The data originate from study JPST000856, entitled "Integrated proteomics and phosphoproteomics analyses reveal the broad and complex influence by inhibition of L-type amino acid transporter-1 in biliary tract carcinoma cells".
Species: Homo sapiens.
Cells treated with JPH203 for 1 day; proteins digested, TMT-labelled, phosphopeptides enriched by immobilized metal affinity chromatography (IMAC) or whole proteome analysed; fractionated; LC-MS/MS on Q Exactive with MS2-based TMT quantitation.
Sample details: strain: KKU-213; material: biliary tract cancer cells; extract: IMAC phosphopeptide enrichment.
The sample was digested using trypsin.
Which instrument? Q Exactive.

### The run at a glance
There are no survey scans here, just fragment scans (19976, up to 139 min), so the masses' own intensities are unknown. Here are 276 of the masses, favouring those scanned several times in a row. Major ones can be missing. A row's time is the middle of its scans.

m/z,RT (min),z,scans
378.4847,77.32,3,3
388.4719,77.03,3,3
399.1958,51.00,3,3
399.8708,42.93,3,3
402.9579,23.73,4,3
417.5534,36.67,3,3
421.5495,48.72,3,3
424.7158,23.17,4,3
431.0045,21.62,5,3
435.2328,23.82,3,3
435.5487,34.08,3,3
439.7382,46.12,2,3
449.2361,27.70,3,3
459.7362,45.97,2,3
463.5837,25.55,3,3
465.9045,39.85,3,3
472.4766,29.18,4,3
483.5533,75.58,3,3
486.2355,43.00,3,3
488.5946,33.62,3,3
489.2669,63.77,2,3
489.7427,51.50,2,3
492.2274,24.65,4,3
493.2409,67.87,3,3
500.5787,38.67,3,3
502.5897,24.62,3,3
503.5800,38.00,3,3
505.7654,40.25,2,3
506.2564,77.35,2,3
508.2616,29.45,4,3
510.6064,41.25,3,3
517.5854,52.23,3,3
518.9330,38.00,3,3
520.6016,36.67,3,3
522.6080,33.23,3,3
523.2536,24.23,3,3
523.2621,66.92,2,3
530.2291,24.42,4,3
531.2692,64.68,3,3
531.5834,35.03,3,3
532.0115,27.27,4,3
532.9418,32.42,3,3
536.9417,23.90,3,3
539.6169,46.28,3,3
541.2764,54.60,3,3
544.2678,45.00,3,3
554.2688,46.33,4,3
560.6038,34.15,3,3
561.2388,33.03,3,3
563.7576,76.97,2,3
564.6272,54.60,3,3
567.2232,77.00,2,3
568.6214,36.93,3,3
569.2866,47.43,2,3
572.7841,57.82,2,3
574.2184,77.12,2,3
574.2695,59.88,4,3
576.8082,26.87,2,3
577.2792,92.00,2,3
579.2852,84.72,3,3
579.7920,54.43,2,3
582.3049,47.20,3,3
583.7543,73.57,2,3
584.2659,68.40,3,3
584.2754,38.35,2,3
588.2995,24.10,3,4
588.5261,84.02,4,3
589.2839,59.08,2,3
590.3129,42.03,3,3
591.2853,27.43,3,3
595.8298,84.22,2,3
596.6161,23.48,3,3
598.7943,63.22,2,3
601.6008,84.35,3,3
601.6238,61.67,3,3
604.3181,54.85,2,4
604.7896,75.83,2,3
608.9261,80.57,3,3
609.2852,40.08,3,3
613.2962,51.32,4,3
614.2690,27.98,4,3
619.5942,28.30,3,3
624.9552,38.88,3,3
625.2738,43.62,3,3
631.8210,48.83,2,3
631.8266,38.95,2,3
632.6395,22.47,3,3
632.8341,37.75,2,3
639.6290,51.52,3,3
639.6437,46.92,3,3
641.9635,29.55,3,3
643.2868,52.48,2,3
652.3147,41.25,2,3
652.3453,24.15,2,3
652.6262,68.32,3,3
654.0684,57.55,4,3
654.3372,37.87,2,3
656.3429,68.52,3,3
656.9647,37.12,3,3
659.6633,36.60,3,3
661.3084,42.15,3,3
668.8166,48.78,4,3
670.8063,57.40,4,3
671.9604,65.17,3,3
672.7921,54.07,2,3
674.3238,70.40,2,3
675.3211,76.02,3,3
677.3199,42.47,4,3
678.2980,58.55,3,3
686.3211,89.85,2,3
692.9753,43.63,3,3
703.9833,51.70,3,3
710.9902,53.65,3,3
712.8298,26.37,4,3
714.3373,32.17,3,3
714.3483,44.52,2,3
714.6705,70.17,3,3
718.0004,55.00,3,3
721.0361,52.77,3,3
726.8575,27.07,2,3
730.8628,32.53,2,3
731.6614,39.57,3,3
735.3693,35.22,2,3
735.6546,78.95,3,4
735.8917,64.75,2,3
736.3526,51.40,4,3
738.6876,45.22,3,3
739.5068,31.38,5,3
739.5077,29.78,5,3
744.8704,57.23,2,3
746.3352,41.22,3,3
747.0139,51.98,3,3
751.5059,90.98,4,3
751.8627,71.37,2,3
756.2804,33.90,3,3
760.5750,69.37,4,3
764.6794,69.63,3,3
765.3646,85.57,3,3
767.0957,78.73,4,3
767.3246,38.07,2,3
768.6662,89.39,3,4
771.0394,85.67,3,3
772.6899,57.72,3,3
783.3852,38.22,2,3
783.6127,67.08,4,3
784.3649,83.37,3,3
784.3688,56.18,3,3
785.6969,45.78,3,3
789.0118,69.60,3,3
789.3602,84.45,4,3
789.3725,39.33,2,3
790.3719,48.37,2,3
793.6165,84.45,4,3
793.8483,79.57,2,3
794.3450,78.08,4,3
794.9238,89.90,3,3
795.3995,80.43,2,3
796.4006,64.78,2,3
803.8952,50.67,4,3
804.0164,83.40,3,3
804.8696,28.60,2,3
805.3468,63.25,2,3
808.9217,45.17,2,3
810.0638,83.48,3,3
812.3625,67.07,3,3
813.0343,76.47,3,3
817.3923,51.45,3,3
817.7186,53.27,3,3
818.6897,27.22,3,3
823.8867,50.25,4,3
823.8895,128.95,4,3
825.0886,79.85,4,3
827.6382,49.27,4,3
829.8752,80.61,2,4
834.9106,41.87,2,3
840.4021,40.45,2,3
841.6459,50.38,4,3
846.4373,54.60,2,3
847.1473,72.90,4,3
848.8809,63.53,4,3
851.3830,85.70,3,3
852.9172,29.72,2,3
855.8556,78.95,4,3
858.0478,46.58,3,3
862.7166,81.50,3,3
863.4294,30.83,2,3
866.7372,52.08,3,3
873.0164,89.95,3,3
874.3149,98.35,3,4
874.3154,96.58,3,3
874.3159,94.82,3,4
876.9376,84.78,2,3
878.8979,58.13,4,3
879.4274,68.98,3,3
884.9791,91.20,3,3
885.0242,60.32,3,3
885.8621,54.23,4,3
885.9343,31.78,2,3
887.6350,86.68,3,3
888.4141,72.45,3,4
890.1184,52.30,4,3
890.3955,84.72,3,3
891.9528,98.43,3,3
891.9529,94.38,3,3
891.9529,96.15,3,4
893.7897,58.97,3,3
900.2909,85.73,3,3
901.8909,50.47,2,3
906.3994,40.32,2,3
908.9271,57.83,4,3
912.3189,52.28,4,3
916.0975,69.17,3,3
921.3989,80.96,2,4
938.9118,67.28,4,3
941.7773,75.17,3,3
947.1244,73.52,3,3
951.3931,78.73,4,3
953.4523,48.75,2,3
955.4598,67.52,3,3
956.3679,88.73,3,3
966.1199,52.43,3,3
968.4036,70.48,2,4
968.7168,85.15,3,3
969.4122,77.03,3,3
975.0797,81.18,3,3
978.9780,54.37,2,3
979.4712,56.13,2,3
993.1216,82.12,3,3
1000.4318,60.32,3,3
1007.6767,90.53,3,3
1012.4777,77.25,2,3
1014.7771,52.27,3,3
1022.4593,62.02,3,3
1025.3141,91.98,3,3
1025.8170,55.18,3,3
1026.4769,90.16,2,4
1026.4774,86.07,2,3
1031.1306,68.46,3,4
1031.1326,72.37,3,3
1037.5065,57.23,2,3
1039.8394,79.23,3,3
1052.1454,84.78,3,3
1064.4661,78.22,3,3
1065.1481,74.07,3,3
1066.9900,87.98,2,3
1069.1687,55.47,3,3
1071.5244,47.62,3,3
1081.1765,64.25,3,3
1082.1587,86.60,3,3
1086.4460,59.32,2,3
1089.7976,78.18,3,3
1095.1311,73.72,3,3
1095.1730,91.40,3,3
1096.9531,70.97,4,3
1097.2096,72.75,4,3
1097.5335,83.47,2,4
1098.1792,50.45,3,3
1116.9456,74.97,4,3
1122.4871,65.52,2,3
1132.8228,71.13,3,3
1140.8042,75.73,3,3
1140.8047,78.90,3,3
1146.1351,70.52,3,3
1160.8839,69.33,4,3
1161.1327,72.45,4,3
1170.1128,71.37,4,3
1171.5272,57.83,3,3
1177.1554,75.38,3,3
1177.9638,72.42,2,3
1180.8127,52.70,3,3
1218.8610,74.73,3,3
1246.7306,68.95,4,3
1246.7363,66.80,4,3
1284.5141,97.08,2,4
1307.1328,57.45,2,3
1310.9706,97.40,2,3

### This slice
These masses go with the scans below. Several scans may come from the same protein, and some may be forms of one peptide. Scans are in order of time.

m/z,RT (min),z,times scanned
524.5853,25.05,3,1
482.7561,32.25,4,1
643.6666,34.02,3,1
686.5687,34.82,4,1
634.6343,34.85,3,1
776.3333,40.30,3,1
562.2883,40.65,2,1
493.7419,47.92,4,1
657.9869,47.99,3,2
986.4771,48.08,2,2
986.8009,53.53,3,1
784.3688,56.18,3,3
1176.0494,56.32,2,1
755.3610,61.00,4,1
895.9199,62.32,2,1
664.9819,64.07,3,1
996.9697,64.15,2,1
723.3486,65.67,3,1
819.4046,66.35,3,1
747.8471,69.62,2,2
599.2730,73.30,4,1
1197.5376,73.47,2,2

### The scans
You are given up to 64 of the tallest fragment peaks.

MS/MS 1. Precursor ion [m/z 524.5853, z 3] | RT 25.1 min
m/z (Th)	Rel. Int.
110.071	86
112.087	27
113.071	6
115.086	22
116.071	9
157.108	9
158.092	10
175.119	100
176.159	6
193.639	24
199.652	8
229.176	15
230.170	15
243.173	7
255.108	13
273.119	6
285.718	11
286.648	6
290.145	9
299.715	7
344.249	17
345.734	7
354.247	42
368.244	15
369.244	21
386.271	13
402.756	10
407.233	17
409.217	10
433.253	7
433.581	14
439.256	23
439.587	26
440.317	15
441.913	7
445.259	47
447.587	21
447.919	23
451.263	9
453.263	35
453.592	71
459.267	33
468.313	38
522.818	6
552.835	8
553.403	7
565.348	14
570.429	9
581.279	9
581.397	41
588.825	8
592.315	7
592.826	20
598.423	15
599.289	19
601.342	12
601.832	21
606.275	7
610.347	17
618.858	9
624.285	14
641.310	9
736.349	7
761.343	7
Identified fragments: 175.119 y1 +R; 290.145 y2 +D; 386.271 b1 +(tmt)-R; 193.639 b1^2; 243.173 b2^2 +V; 598.423 b3 +L; 299.715 b3^2; 368.244 b4^2 +H; 157.108 y1-18; 158.092 y1-17; 273.119 y2-17; 286.648 y5-98^2; 468.313 b2-17; 581.397 b3-17; 402.756 b5-98^2; 570.429 a3; 110.071 imm H; 112.087 imm R-17; 230.170 cleaved tag
Top hit: (tmt)-RVLHS(ph)GS(ph)RDR [0.99]
Source protein: Zinc finger CCCH domain-containing protein 13 (ZC3H13, Q5T200)

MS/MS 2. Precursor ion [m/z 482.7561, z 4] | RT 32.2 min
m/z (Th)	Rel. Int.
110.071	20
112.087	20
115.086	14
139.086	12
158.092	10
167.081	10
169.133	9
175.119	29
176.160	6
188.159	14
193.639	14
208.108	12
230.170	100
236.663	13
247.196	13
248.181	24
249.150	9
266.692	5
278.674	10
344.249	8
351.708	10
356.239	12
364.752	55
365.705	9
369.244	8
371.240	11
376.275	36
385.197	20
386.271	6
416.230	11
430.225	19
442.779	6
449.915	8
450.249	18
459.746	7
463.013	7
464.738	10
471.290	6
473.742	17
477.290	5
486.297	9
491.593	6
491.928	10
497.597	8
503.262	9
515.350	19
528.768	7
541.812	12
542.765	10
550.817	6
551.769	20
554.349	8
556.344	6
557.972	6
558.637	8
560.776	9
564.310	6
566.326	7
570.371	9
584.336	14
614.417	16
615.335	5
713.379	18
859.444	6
Identified fragments: 376.275 y1 +K(tmt); 266.692 y2^2 +R; 364.752 y4^2 +PV; 386.271 b1 +(tmt)-R; 193.639 b1^2; 365.705 b4^2 +NTE; 859.444 b5 +E; 430.225 b5^2; 473.742 b6^2 +S; 515.350 y2-17; 614.417 y3-17; 356.239 y4-17^2; 442.779 y6-98^2; 486.297 y7-98^2; 550.817 y8-98^2; 615.335 y9-98^2; 584.336 b3-17; 713.379 b4-17; 464.738 b6-18^2; 551.769 b8-98^2; 112.087 imm R-17; 230.170 cleaved tag
Top hit: (tmt)-RNTEESSS(ph)PVRK(tmt) [0.85] or (tmt)-RNTEESS(ph)SPVRK(tmt) [0.10]
The fragments leave the site open.
Source protein: Zinc finger CCCH domain-containing protein 13 (ZC3H13, Q5T200)

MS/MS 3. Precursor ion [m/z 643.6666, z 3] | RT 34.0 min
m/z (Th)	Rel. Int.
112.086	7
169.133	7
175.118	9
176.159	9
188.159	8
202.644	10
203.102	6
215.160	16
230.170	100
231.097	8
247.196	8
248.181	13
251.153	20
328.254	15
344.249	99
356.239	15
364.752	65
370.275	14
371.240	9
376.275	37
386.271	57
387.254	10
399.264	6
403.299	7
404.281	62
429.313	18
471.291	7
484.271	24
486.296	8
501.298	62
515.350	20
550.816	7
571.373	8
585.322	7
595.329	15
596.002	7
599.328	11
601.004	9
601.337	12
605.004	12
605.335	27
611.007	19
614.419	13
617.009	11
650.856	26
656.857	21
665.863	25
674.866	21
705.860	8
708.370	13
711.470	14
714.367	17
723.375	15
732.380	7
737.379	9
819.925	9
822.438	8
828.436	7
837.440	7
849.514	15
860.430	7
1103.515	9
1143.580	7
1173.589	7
Relative to scan 2, the neutral mass is about 0.98 Da heavier. Recurring here: that scan's b1, y1 and y4^2.
Identified fragments: 376.275 y1 +K(tmt); 364.752 y4^2 +PVR; 386.271 b1 +(tmt)-R; 501.298 b2 +N(deam); 251.153 b2^2; 515.350 y2-17; 614.419 y3-17; 711.470 y4-17; 356.239 y4-17^2; 399.264 y5-18^2; 486.296 y7-18^2; 550.816 y8-18^2; 665.863 y10-98^2; 723.375 y11-98^2; 484.271 b2-17; 1103.515 b8-98; 611.007 parent-98^3; 112.086 imm R-17; 230.170 cleaved tag
Top hit: (tmt)-RN(deam)T(ph)EESSSPVRK(tmt) [0.50]
Source protein: Zinc finger CCCH domain-containing protein 13 (ZC3H13, Q5T200), if the peptide is right

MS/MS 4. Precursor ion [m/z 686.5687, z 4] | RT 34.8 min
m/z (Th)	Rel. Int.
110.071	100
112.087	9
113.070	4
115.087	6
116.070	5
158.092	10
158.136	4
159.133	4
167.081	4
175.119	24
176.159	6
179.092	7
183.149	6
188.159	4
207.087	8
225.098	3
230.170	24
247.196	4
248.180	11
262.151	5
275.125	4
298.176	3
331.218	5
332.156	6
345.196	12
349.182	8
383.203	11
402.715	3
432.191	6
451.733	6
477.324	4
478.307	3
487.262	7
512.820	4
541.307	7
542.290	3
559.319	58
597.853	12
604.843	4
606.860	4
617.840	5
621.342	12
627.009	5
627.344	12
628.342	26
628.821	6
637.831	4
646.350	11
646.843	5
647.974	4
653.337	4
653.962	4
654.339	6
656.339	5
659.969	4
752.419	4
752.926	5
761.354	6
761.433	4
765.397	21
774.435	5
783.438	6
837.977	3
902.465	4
Identified fragments: 175.119 y1 +R; 262.151 y2 +S; 349.182 y3 +S; 559.319 y5 +PI; 432.191 y7^2 +HS(ph); 345.196 b1 +(tmt)-D; 478.307 b4^2 +K(tmt)PR; 158.092 y1-17; 332.156 y3-17; 541.307 y5-18; 542.290 y5-17; 628.342 y6-98; 765.397 y7-98; 383.203 y7-98^2; 902.465 y8-98; 451.733 y8-98^2; 512.820 b5-98^2; 646.843 b7-98^2; 275.125 internal-HH; 298.176 internal-PIS; 110.071 imm H; 112.087 imm R-17; 230.170 cleaved tag
Top hit: (tmt)-DK(tmt)PRS(ph)TS(ph)PAGQHHS(ph)PISSR [0.70] or (tmt)-DK(tmt)PRST(ph)S(ph)PAGQHHS(ph)PISSR [0.10] or (tmt)-DK(tmt)PRS(ph)T(ph)SPAGQHHS(ph)PISSR [0.10]
The fragments leave the site open.
Source protein: Zinc finger CCCH domain-containing protein 13 (ZC3H13, Q5T200)

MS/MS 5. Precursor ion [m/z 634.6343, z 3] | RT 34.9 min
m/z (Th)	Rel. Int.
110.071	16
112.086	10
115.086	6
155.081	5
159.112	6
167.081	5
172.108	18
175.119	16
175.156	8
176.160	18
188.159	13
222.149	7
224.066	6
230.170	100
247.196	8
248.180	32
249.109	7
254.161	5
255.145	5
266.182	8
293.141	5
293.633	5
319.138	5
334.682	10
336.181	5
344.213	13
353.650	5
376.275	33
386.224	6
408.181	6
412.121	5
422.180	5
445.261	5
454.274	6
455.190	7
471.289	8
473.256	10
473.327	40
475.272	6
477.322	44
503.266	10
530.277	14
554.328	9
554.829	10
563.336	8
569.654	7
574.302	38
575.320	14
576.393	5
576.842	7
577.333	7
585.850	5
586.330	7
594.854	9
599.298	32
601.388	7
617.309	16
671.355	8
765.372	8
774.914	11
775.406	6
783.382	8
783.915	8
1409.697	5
Identified fragments: 376.275 y1 +K(tmt); 473.327 y2 +P; 344.213 b1 +(tmt)-N; 473.256 b2 +E; 530.277 b3 +G; 617.309 b4 +S; 599.298 b4-18; 783.382 b6-98; 445.261 a2; 112.086 imm R-17; 230.170 cleaved tag
Top hit: (tmt)-NEGSPS(ph)PRQS(ph)PK(tmt) [0.45] or (tmt)-NEGS(ph)PSPRQS(ph)PK(tmt) [0.30] or (tmt)-NEGS(ph)PS(ph)PRQSPK(tmt) [0.25]
The fragments leave the site open.
Source protein: Zinc finger CCCH domain-containing protein 13 (ZC3H13, Q5T200)

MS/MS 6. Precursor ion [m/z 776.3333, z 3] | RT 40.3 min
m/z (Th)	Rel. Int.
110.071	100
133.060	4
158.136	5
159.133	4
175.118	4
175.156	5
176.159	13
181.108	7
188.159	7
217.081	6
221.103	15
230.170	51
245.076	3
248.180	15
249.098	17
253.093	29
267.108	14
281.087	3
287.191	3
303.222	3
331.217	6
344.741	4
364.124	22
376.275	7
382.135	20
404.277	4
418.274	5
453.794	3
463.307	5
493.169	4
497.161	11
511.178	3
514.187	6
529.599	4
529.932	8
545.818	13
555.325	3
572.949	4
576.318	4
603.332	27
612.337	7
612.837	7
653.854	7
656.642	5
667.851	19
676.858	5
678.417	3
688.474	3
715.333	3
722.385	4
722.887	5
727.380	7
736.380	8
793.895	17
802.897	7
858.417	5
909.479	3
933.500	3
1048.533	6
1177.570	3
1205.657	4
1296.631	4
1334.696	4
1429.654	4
Identified fragments: 133.060 y1 +N; 514.187 y4 +HDE; 331.217 b1 +(tmt)-T; 688.474 b2 +K(tmt); 344.741 b2^2; 418.274 b3^2 +F; 453.794 b4^2 +A; 245.076 y2-17; 497.161 y4-17; 545.818 b6-98^2; 1205.657 b7-98; 603.332 b7-98^2; 1334.696 b8-98; 667.851 b8-98^2; 736.380 b9-98^2; 793.895 b10-98^2; 858.417 b11-98^2; 303.222 a1; 364.124 internal-DEH-18; 382.135 internal-DEH; 511.178 internal-EHDE; 110.071 imm H; 230.170 cleaved tag
Top hit: (tmt)-TK(tmt)FAS(ph)DDEHDEHDEN [0.99]
Source protein: Lupus La protein (SSB, P05455)

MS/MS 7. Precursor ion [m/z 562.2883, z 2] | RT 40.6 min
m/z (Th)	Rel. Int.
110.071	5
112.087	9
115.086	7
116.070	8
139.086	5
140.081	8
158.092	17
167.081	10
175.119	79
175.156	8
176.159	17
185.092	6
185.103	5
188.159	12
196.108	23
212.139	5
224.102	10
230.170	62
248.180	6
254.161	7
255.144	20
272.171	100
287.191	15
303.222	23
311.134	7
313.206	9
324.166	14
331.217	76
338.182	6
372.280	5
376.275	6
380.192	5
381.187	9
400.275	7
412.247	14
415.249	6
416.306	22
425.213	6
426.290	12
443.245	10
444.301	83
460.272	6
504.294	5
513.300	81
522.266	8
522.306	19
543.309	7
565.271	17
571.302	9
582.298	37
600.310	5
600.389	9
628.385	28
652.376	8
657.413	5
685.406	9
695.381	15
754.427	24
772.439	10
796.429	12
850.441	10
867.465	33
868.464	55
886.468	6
Identified fragments: 175.119 y1 +R; 272.171 y2 +P; 331.217 b1 +(tmt)-T; 444.301 b2 +L; 628.385 b4 +PS; 685.406 b5 +G; 158.092 y1-17; 254.161 y2-18; 255.144 y2-17; 582.298 y6-98; 695.381 y7-98; 426.290 b2-18; 754.427 b6-98; 303.222 a1; 416.306 a2; 600.389 a4; 657.413 a5; 513.300 parent-98^2; 167.081 internal-PS-18; 185.092 internal-PS; 112.087 imm R-17; 230.170 cleaved tag
Top hit: (tmt)-TLPSGS(ph)PR [0.99]
Source protein: Unconventional myosin-IXb (MYO9B, Q13459)

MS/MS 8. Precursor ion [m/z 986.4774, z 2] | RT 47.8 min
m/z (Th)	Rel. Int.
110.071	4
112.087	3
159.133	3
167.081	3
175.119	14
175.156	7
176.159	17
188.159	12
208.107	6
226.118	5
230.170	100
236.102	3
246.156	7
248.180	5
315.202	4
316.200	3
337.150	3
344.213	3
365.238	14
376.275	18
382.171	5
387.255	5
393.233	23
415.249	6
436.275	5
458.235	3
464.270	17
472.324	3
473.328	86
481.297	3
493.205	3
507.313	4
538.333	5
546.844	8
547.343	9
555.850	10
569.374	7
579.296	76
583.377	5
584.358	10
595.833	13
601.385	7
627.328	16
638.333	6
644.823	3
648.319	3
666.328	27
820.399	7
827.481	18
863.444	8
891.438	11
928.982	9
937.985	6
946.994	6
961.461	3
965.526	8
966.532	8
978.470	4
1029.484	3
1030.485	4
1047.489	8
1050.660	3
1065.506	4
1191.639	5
Identified fragments: 376.275 y1 +K(tmt); 473.328 y2 +P; 601.385 y3 +Q; 827.481 y5 +PE; 393.233 b1 +(tmt)-Y; 464.270 b2 +A; 579.296 b3 +D; 666.328 b4 +S; 820.399 b6 +PG; 891.438 b7 +A; 978.470 b8 +S; 583.377 y3-18; 584.358 y3-17; 648.319 b4-18; 1047.489 b9-98; 365.238 a1; 436.275 a2; 638.333 a4; 863.444 a7; 226.118 internal-QP; 230.170 cleaved tag
Top hit: (tmt)-YADSPGASS(ph)PEQPK(tmt) [0.98]
Source protein: ETS-related transcription factor Elf-1 (ELF1, P32519)

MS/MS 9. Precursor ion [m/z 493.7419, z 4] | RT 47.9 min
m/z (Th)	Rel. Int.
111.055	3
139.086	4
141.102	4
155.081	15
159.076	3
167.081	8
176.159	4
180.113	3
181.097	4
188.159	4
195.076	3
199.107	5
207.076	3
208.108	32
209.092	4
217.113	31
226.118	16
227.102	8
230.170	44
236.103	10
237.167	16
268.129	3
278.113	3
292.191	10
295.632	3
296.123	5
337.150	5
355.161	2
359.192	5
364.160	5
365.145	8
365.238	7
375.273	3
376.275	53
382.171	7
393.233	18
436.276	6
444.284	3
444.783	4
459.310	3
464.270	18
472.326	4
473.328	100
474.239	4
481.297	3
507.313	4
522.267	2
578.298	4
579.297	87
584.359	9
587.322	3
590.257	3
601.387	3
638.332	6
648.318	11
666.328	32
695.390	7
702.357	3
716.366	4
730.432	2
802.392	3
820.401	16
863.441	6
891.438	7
Same neutral mass as scan 8, in a different charge state and at about the same time. Recurring here: that scan's b2, b3, b4, b6, b7, y1, y2 and y3.
Identified fragments: 376.275 y1 +K(tmt); 473.328 y2 +P; 237.167 y2^2; 601.387 y3 +Q; 730.432 y4 +E; 393.233 b1 +(tmt)-Y; 464.270 b2 +A; 579.297 b3 +D; 666.328 b4 +S; 820.401 b6 +PG; 891.438 b7 +A; 584.359 y3-17; 648.318 b4-18; 802.392 b6-18; 365.238 a1; 436.276 a2; 638.332 a4; 863.441 a7; 155.081 internal-PG; 159.076 internal-AS; 199.107 internal-PE-28; 209.092 internal-PE-18; 226.118 internal-QP; 227.102 internal-PE; 337.150 internal-PEQ-18; 355.161 internal-PEQ; 230.170 cleaved tag
Top hit: (tmt)-YADSPGASS(ph)PEQPK(tmt) [0.80] or (tmt)-YADSPGAS(ph)SPEQPK(tmt) [0.20]
The fragments leave the site open.
Source protein: ETS-related transcription factor Elf-1 (ELF1, P32519)

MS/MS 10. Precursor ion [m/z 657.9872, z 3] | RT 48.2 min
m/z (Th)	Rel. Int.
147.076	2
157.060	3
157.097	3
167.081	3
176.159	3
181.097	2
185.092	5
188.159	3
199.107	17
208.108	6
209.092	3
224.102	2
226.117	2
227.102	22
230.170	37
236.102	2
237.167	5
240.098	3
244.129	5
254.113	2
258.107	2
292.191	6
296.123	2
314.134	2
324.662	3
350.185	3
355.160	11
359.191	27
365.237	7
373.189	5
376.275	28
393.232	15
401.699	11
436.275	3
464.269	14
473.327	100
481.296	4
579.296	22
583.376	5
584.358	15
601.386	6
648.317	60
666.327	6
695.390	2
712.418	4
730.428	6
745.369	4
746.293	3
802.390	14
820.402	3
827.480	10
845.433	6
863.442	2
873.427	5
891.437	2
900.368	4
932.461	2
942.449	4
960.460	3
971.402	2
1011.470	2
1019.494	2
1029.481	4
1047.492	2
Same neutral mass as scan 8, in a different charge state and at about the same time. A modification may sit on another residue here, which would move the fragments between the two sites. The peaks in common include scan 8's b1, b2, b3, y1, y2, y3 and y5.
Identified fragments: 376.275 y1 +K(tmt); 473.327 y2 +P; 237.167 y2^2; 601.386 y3 +Q; 730.428 y4 +E; 827.480 y5 +P; 393.232 b1 +(tmt)-Y; 464.269 b2 +A; 579.296 b3 +D; 746.293 b4 +S(ph); 900.368 b6 +PG; 971.402 b7 +A; 583.376 y3-18; 584.358 y3-17; 712.418 y4-18; 648.317 b4-98; 745.369 b5-98; 802.390 b6-98; 873.427 b7-98; 960.460 b8-98; 1047.492 b9-98; 365.237 a1; 436.275 a2; 157.097 internal-SP-28; 167.081 internal-SP-18; 185.092 internal-SP; 199.107 internal-PE-28; 209.092 internal-PE-18; 226.117 internal-QP; 227.102 internal-PE; 240.098 internal-EQ-18; 258.107 internal-EQ; 296.123 internal-SPE-18; 314.134 internal-SPE; 355.160 internal-PEQ; 230.170 cleaved tag
Top hit: (tmt)-YADS(ph)PGASSPEQPK(tmt) [0.99]
Source protein: ETS-related transcription factor Elf-1 (ELF1, P32519)

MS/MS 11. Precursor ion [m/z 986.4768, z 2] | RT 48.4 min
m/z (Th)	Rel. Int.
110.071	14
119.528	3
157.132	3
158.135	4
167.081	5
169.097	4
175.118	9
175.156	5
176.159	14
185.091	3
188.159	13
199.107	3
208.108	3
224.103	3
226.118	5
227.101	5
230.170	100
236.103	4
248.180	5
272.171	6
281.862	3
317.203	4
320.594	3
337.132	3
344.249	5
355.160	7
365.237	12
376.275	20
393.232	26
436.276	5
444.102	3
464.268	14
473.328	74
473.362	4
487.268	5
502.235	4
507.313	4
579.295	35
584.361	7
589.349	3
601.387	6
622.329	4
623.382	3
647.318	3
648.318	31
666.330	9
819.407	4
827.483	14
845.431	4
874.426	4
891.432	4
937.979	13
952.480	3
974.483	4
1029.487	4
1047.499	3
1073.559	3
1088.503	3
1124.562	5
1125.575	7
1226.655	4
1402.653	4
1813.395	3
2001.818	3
Same neutral mass as scan 10, in a different charge state and at about the same time. A modification may sit on another residue here, which would move the fragments between the two sites. Recurring here: scan 10's b1, b2, b3, y1, y2, y3 and y5.
Identified fragments: 376.275 y1 +K(tmt); 473.328 y2 +P; 601.387 y3 +Q; 827.483 y5 +PE; 393.232 b1 +(tmt)-Y; 464.268 b2 +A; 579.295 b3 +D; 666.330 b4 +S; 891.432 b7 +PGA; 584.361 y3-17; 648.318 b4-18; 1047.499 b9-98; 365.237 a1; 436.276 a2; 167.081 internal-SP-18; 185.091 internal-SP; 199.107 internal-PE-28; 226.118 internal-QP; 227.101 internal-PE; 355.160 internal-PEQ; 230.170 cleaved tag
Top hit: (tmt)-YADSPGASS(ph)PEQPK(tmt) [0.75] or (tmt)-YADSPGAS(ph)SPEQPK(tmt) [0.15] or (tmt)-YADS(ph)PGASSPEQPK(tmt) [0.10]
The fragments leave the site open.
Source protein: ETS-related transcription factor Elf-1 (ELF1, P32519)

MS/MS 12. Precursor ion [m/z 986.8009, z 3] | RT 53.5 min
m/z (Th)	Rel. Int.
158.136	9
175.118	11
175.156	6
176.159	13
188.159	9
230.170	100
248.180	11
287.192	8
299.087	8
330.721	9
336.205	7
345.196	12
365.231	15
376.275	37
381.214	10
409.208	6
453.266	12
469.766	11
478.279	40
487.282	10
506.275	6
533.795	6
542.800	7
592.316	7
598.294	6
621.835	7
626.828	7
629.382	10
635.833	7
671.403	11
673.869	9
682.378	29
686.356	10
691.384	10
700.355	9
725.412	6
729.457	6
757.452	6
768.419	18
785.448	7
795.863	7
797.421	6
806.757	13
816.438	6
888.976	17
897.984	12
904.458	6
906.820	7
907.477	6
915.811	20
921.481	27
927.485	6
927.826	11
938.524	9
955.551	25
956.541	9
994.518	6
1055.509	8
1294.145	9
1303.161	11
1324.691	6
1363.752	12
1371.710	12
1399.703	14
Identified fragments: 376.275 y1 +K(tmt); 330.721 y3^2 +QR; 345.196 b1 +(tmt)-D; 671.403 b4 +GLR; 336.205 b4^2; 785.448 b5 +N; 506.275 b7^2 +PE; 592.316 b9^2 +TA; 635.833 b10^2 +S; 1399.703 b11 +E; 700.355 b11^2; 729.457 y4-98; 365.231 y4-98^2; 955.551 y6-98; 478.279 y6-98^2; 542.800 y7-98^2; 768.419 b5-17; 994.518 b7-17; 626.828 b10-18^2; 904.458 b15-98^2; 757.452 a5; 1371.710 a11; 230.170 cleaved tag
Top hit: (tmt)-DGLRNPETASEPLS(ph)EPES(ph)QRK(tmt) [0.95]
Source protein: Mitoguardin 2 (MIGA2, Q7L4E1)

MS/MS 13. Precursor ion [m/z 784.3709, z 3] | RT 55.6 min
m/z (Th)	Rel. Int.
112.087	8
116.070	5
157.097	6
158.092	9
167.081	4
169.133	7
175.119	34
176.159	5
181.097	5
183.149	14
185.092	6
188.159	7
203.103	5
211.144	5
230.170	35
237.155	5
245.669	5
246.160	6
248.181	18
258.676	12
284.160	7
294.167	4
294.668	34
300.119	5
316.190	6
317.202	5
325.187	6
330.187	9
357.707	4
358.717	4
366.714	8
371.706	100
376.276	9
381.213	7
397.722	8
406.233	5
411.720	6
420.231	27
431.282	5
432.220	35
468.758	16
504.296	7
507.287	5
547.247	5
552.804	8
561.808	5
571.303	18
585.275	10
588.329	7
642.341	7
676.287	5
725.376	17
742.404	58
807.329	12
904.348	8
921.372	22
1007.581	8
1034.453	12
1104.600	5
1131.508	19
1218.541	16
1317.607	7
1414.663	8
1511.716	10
Identified fragments: 175.119 y1 +R; 432.220 y3 +QE; 547.247 y4 +D; 676.287 y5 +E; 807.329 y6 +M; 921.372 y7 +N; 1034.453 y8 +I; 1131.508 y9 +P; 1218.541 y10 +S; 1317.607 y11 +V; 1414.663 y12 +P; 1511.716 y13 +P; 317.202 b1 +(tmt)-S; 237.155 b2^2 +R; 588.329 b3 +D; 294.668 b3^2; 330.187 b4^2 +A; 158.092 y1-17; 904.348 y7-17; 571.303 b3-17; 642.341 b4-17; 742.404 b5-98; 371.706 b5-98^2; 420.231 b6-98^2; 468.758 b7-98^2; 561.808 b9-98^2; 157.097 internal-SP-28; 167.081 internal-SP-18; 183.149 internal-PI-28; 185.092 internal-SP; 211.144 internal-PI; 284.160 internal-PVS; 325.187 internal-PIN; 381.213 internal-PPVS; 112.087 imm R-17; 230.170 cleaved tag
Top hit: (tmt)-SRDAT(ph)PPVSPINMEDQER [0.99]
Source protein: Transcription factor JunB (JUNB, P17275)

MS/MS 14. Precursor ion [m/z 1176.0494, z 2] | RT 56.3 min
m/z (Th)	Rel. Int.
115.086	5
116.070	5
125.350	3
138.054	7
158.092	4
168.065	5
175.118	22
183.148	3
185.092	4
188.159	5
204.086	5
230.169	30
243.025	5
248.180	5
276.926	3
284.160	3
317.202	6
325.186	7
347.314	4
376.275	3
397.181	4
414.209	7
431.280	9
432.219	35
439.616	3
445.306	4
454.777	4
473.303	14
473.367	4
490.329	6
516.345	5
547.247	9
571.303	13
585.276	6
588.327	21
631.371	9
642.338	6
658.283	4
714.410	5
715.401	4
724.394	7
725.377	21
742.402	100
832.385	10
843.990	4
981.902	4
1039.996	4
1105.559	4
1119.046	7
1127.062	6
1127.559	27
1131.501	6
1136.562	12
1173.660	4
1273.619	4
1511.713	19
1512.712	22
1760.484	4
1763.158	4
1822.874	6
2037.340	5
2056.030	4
Same neutral mass as scan 13, in a different charge state. Shared peaks include that scan's b1, b3, y1, y3, y4, y9 and y13.
Identified fragments: 175.118 y1 +R; 432.219 y3 +QE; 547.247 y4 +D; 1131.501 y9; 1511.713 y13; 317.202 b1 +(tmt)-S; 473.303 b2 +R; 588.327 b3 +D; 158.092 y1-17; 414.209 y3-18; 658.283 y5-18; 571.303 b3-17; 642.338 b4-17; 742.402 b5-98; 1039.996 b17-98^2; 445.306 a2; 1127.062 parent-98^2; 185.092 internal-SP; 284.160 internal-PVS; 325.186 internal-PIN; 230.169 cleaved tag; 1512.712 y13+i
Top hit: (tmt)-SRDAT(ph)PPVSPINMEDQER [0.90]
Source protein: Transcription factor JunB (JUNB, P17275)

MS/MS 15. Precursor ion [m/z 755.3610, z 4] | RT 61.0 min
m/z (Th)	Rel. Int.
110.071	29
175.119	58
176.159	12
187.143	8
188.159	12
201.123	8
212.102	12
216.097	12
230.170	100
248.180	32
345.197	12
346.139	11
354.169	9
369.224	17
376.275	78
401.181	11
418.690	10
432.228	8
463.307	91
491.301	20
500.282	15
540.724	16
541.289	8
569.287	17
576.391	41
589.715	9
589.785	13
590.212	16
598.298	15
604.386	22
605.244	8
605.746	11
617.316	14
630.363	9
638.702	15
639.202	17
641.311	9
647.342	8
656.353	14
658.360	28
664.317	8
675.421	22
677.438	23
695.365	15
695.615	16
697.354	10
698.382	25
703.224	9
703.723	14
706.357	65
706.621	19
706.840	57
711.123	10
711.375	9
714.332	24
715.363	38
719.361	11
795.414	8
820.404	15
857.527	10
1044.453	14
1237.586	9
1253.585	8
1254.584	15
Identified fragments: 376.275 y1 +K(tmt); 491.301 y2 +D; 604.386 y3 +L; 675.421 y4 +A; 658.360 b4; 795.414 b5 +H; 598.298 b8^2 +ERD; 719.361 b10^2 +LE; 857.527 y6-98; 589.785 b8-17^2; 630.363 a4; 110.071 imm H; 230.170 cleaved tag
Top hit: (tmt)-LEGEHERDLESTS(ph)RDS(ph)LALDK(tmt) [0.30] or (tmt)-LEGEHERDLEST(ph)SRDS(ph)LALDK(tmt) [0.20] or (tmt)-LEGEHERDLES(ph)TSRDS(ph)LALDK(tmt) [0.20] or (tmt)-LEGEHERDLEST(ph)S(ph)RDSLALDK(tmt) [0.05]
The fragments leave the site open.
Source protein: Zinc finger CCCH domain-containing protein 13 (ZC3H13, Q5T200), if the peptide is right

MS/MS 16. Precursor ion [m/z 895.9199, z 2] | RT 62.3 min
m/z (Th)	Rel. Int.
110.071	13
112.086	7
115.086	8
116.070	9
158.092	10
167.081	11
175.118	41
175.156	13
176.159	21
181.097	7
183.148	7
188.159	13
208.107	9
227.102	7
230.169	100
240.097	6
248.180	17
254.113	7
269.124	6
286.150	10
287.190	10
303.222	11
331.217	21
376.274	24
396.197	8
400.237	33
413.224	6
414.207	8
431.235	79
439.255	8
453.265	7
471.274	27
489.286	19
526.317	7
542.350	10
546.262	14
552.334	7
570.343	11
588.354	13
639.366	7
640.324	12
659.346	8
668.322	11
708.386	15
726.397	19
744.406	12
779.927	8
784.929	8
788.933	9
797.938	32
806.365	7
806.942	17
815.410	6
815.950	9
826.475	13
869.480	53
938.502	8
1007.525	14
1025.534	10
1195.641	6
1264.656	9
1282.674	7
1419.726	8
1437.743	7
Identified fragments: 175.118 y1 +R; 431.235 y3 +QQ; 546.262 y4 +D; 659.346 y5 +L; 869.480 y7 +PL; 331.217 b1 +(tmt)-T; 668.322 b4 +S(ph)AV; 158.092 y1-17; 286.150 y2-17; 413.224 y3-18; 414.207 y3-17; 938.502 y8-98; 1025.534 y9-98; 1195.641 y11-98; 400.237 b2-98; 471.274 b3-98; 570.343 b4-98; 303.222 a1; 640.324 a4; 439.255 internal-PLLD; 112.086 imm R-17; 230.169 cleaved tag
Top hit: (tmt)-TS(ph)AVSS(ph)PLLDQQR [0.90]
Source protein: Zinc finger CCCH domain-containing protein 13 (ZC3H13, Q5T200)

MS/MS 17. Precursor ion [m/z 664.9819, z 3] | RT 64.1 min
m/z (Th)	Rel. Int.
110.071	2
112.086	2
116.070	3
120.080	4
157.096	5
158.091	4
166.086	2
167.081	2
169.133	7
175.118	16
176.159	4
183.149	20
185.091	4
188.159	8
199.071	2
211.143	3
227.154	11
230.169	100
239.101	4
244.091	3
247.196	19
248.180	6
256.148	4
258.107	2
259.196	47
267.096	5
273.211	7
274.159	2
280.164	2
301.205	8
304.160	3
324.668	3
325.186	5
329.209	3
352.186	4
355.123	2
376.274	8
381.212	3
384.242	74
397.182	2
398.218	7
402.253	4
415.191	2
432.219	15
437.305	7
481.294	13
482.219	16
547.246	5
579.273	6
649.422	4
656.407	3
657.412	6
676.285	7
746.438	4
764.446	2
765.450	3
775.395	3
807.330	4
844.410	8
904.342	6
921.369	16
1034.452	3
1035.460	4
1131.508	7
Against scan 14, this peptide measures about 358.16 Da lighter. The peaks in common include that scan's y1, y3, y4 and y9.
Identified fragments: 175.118 y1 +R; 304.160 y2 +E; 432.219 y3 +Q; 547.246 y4 +D; 676.285 y5 +E; 807.330 y6 +M; 921.369 y7 +N; 1034.452 y8 +I; 1131.508 y9 +P; 301.205 b1 +(tmt)-A; 482.219 b2 +T(ph); 579.273 b3 +P; 775.395 b5 +PV; 158.091 y1-17; 415.191 y3-17; 904.342 y7-17; 384.242 b2-98; 481.294 b3-98; 764.446 b6-98; 844.410 b6-18; 273.211 a1; 325.186 internal-PIN; 381.212 internal-PPVS; 112.086 imm R-17; 230.169 cleaved tag
Top hit: (tmt)-AT(ph)PPVSPINMEDQER [0.99]
Source protein: Transcription factor JunB (JUNB, P17275)

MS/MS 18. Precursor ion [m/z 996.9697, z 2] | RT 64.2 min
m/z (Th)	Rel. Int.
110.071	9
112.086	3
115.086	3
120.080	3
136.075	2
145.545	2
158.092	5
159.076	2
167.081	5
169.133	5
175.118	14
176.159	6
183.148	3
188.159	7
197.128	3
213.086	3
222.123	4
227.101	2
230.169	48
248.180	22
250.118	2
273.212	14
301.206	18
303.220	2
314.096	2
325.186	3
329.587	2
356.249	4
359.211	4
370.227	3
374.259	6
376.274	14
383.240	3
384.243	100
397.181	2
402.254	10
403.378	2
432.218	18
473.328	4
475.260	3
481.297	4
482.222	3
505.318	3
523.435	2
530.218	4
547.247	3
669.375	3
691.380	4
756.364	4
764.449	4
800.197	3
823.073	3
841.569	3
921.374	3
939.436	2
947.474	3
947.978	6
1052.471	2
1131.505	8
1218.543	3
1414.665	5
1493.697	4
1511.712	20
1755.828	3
The same neutral mass as scan 17, at another charge and at about the same time. The peaks in common include scan 17's b1, b2, y1, y3, y4, y7 and y9.
Identified fragments: 175.118 y1 +R; 432.218 y3 +QE; 547.247 y4 +D; 921.374 y7 +NME; 1131.505 y9 +PI; 1218.543 y10 +S; 1414.665 y12 +PV; 1511.712 y13 +P; 756.364 y13^2; 301.206 b1 +(tmt)-A; 482.222 b2 +T(ph); 158.092 y1-17; 530.218 y4-17; 1493.697 y13-18; 384.243 b2-98; 481.297 b3-98; 764.449 b6-98; 273.212 a1; 947.978 parent-98^2; 169.133 internal-PV-28; 197.128 internal-PV; 325.186 internal-PIN; 112.086 imm R-17; 230.169 cleaved tag
Top hit: (tmt)-AT(ph)PPVSPINMEDQER [0.99]
Source protein: Transcription factor JunB (JUNB, P17275)

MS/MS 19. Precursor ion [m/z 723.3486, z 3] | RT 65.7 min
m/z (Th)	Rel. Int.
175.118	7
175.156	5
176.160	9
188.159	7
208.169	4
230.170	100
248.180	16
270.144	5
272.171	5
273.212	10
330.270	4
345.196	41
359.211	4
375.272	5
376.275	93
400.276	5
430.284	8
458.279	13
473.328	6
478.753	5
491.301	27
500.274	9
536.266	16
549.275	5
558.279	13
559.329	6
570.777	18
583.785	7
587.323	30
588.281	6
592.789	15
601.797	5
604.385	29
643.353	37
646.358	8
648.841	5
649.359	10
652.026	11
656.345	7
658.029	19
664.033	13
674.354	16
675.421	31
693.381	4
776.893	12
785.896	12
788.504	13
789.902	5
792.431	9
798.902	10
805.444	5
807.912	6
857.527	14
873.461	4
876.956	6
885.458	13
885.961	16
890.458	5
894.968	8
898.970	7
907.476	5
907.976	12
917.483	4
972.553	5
Identified fragments: 376.275 y1 +K(tmt); 491.301 y2 +D; 604.385 y3 +L; 675.421 y4 +A; 788.504 y5 +L; 345.196 b1 +(tmt)-D; 458.279 b2 +L; 587.323 b3 +E; 674.354 b4 +S; 857.527 y6-98; 972.553 y7-98; 656.345 b4-18; 558.279 b8-98^2; 430.284 a2; 559.329 a3; 646.358 a4; 230.170 cleaved tag
Top hit: (tmt)-DLESTS(ph)RDS(ph)LALDK(tmt) [0.65] or (tmt)-DLEST(ph)SRDS(ph)LALDK(tmt) [0.30]
The fragments leave the site open.
Source protein: Zinc finger CCCH domain-containing protein 13 (ZC3H13, Q5T200)

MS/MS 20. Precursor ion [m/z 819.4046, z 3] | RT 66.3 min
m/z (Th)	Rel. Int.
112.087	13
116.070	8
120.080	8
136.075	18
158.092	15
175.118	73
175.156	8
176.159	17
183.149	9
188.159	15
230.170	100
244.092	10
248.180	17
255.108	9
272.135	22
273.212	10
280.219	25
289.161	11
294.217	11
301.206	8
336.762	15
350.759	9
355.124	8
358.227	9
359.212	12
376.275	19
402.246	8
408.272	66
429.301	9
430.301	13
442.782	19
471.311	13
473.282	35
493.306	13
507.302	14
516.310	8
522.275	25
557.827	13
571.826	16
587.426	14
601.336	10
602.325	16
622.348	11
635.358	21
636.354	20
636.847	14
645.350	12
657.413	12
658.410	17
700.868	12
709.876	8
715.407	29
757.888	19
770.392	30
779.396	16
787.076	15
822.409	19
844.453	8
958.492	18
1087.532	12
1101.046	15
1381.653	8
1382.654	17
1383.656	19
Identified fragments: 175.118 y1 +R; 289.161 y2 +N; 402.246 y3 +I; 473.282 y4 +A; 602.325 y5 +E; 715.407 y6 +L; 844.453 y7 +E; 958.492 y8 +N; 1087.532 y9 +E; 587.426 b1 +(tmt)-K(tmt); 294.217 b1^2; 350.759 b2^2 +I; 408.272 b3^2 +D; 158.092 y1-17; 272.135 y2-17; 442.782 b4-98^2; 507.302 b5-98^2; 571.826 b6-98^2; 700.868 b8-98^2; 757.888 b9-98^2; 822.409 b10-98^2; 244.092 internal-EN; 112.087 imm R-17; 230.170 cleaved tag
Top hit: (tmt)-K(tmt)IDS(ph)EEEENELEAINR [0.99]
Source protein: Kinesin-like protein KIF13A (KIF13A, Q9H1H9)

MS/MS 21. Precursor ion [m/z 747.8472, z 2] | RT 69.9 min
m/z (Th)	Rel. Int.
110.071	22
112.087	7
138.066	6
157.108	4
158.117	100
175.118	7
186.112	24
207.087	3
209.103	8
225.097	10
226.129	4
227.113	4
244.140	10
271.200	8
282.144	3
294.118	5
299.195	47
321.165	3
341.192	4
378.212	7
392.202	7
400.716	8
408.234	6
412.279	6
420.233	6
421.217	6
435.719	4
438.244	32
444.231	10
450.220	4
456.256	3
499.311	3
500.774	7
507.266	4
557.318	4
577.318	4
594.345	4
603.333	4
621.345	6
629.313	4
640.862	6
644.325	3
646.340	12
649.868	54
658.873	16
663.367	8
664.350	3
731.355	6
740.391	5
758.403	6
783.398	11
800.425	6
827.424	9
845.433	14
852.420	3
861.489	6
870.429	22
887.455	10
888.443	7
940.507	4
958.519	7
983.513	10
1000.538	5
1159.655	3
Identified fragments: no assignments
Top hit: none found

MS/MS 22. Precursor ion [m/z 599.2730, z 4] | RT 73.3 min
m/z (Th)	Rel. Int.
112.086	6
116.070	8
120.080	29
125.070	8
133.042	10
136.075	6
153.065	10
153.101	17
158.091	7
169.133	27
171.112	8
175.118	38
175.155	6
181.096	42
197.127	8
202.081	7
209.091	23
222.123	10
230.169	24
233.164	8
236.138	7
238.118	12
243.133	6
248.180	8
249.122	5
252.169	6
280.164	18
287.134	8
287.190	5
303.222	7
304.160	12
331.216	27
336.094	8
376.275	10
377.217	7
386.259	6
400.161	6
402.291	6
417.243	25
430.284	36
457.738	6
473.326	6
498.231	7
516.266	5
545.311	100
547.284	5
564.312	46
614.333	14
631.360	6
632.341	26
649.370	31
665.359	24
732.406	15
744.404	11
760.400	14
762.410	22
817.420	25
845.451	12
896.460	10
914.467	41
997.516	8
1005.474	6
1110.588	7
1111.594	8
Identified fragments: 175.118 y1 +R; 304.160 y2 +E; 417.243 y3 +L; 564.312 y4 +F; 665.359 y5 +T; 762.410 y6 +P; 331.216 b1 +(tmt)-T; 430.284 b2 +V; 545.311 b3 +D; 632.341 b4 +S; 760.400 b5 +Q; 817.420 b6 +G; 914.467 b7 +P; 158.091 y1-17; 287.134 y2-17; 547.284 y4-17; 744.404 y6-18; 845.451 y7-98; 1005.474 y8-98; 614.333 b4-18; 896.460 b7-18; 997.516 b8-98; 303.222 a1; 402.291 a2; 732.406 a5; 169.133 internal-PV-28; 197.127 internal-PV; 243.133 internal-LE; 249.122 internal-TF; 336.094 internal-GPT(ph); 112.086 imm R-17; 120.080 imm F; 133.042 imm C(cam); 230.169 cleaved tag
Top hit: (tmt)-TVDSQGPT(ph)PVC(cam)T(ph)PTFLER [0.99]
Source protein: MKI67 FHA domain-interacting nucleolar phosphoprotein (NIFK, Q9BYG3)

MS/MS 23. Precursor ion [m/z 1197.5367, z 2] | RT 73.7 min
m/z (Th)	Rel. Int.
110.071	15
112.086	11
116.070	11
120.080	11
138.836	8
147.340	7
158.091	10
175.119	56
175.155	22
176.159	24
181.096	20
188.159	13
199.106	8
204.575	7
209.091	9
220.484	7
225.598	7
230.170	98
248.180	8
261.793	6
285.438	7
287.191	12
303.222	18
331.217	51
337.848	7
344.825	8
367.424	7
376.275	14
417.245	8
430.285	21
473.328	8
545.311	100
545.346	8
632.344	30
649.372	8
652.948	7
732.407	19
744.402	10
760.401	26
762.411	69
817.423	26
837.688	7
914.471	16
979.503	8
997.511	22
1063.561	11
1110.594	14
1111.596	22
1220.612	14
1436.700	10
Same neutral mass as scan 22, in a different charge state and at about the same time. The peaks in common include that scan's b3, b4, b5, b6, b7, y1, y3 and y6.
Identified fragments: 175.119 y1 +R; 417.245 y3 +LE; 762.411 y6 +PTF; 331.217 b1 +(tmt)-T; 430.285 b2 +V; 545.311 b3 +D; 632.344 b4 +S; 760.401 b5 +Q; 817.423 b6 +G; 914.471 b7 +P; 158.091 y1-17; 744.402 y6-18; 997.511 b8-98; 303.222 a1; 732.407 a5; 181.096 internal-PT-18; 199.106 internal-PT; 112.086 imm R-17; 120.080 imm F; 230.170 cleaved tag
Top hit: (tmt)-TVDSQGPT(ph)PVC(cam)T(ph)PTFLER [0.98]
Source protein: MKI67 FHA domain-interacting nucleolar phosphoprotein (NIFK, Q9BYG3)

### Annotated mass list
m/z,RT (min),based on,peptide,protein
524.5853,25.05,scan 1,(tmt)-RVLHS(ph)GS(ph)RDR,ZC3H13
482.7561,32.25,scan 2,(tmt)-RNTEESSS(ph)PVRK(tmt) (site uncertain),ZC3H13
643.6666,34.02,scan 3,(tmt)-RN(deam)T(ph)EESSSPVRK(tmt) (uncertain),"ZC3H13, if the peptide is right"
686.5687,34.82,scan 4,(tmt)-DK(tmt)PRS(ph)TS(ph)PAGQHHS(ph)PISSR (site uncertain),ZC3H13
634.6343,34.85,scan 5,(tmt)-NEGSPS(ph)PRQS(ph)PK(tmt) (site uncertain),ZC3H13
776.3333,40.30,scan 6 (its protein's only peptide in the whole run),(tmt)-TK(tmt)FAS(ph)DDEHDEHDEN,SSB (rests on one peptide)
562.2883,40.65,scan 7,(tmt)-TLPSGS(ph)PR,MYO9B
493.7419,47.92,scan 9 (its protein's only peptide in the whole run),(tmt)-YADSPGASS(ph)PEQPK(tmt) (site uncertain),ELF1 (rests on one peptide)
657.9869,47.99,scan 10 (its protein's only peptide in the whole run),(tmt)-YADS(ph)PGASSPEQPK(tmt),ELF1 (rests on one peptide)
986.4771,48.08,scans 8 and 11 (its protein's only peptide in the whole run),(tmt)-YADSPGASS(ph)PEQPK(tmt),ELF1 (rests on one peptide)
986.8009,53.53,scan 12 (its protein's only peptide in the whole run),(tmt)-DGLRNPETASEPLS(ph)EPES(ph)QRK(tmt),MIGA2 (rests on one peptide)
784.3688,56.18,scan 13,(tmt)-SRDAT(ph)PPVSPINMEDQER,JUNB
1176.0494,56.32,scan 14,(tmt)-SRDAT(ph)PPVSPINMEDQER,JUNB
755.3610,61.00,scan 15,(tmt)-LEGEHERDLESTS(ph)RDS(ph)LALDK(tmt) (only a guess),"ZC3H13, if the peptide is right"
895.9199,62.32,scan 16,(tmt)-TS(ph)AVSS(ph)PLLDQQR,ZC3H13
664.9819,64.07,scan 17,(tmt)-AT(ph)PPVSPINMEDQER,JUNB
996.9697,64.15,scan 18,(tmt)-AT(ph)PPVSPINMEDQER,JUNB
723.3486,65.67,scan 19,(tmt)-DLESTS(ph)RDS(ph)LALDK(tmt) (site uncertain),ZC3H13
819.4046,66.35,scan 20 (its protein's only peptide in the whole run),(tmt)-K(tmt)IDS(ph)EEEENELEAINR,KIF13A (rests on one peptide)
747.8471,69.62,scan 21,no label,-
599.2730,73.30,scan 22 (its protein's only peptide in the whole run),(tmt)-TVDSQGPT(ph)PVC(cam)T(ph)PTFLER,NIFK (rests on one peptide)
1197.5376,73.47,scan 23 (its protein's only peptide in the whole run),(tmt)-TVDSQGPT(ph)PVC(cam)T(ph)PTFLER,NIFK (rests on one peptide)

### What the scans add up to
- Scans 1, 2, 4, 5, 16 and 19: 6 peptides of Zinc finger CCCH domain-containing protein 13 (ZC3H13, Q5T200). These scans cover residues 103-114, 237-249, 312-330, 828-839, 1226-1235 and 1401-1414 of its 1668 residues. Scans 3 and 15 may belong here too.
- Scans 13, 14, 17 and 18: 2 peptides of Transcription factor JunB (JUNB, P17275). These scans cover residues 251-268 of its 347 residues.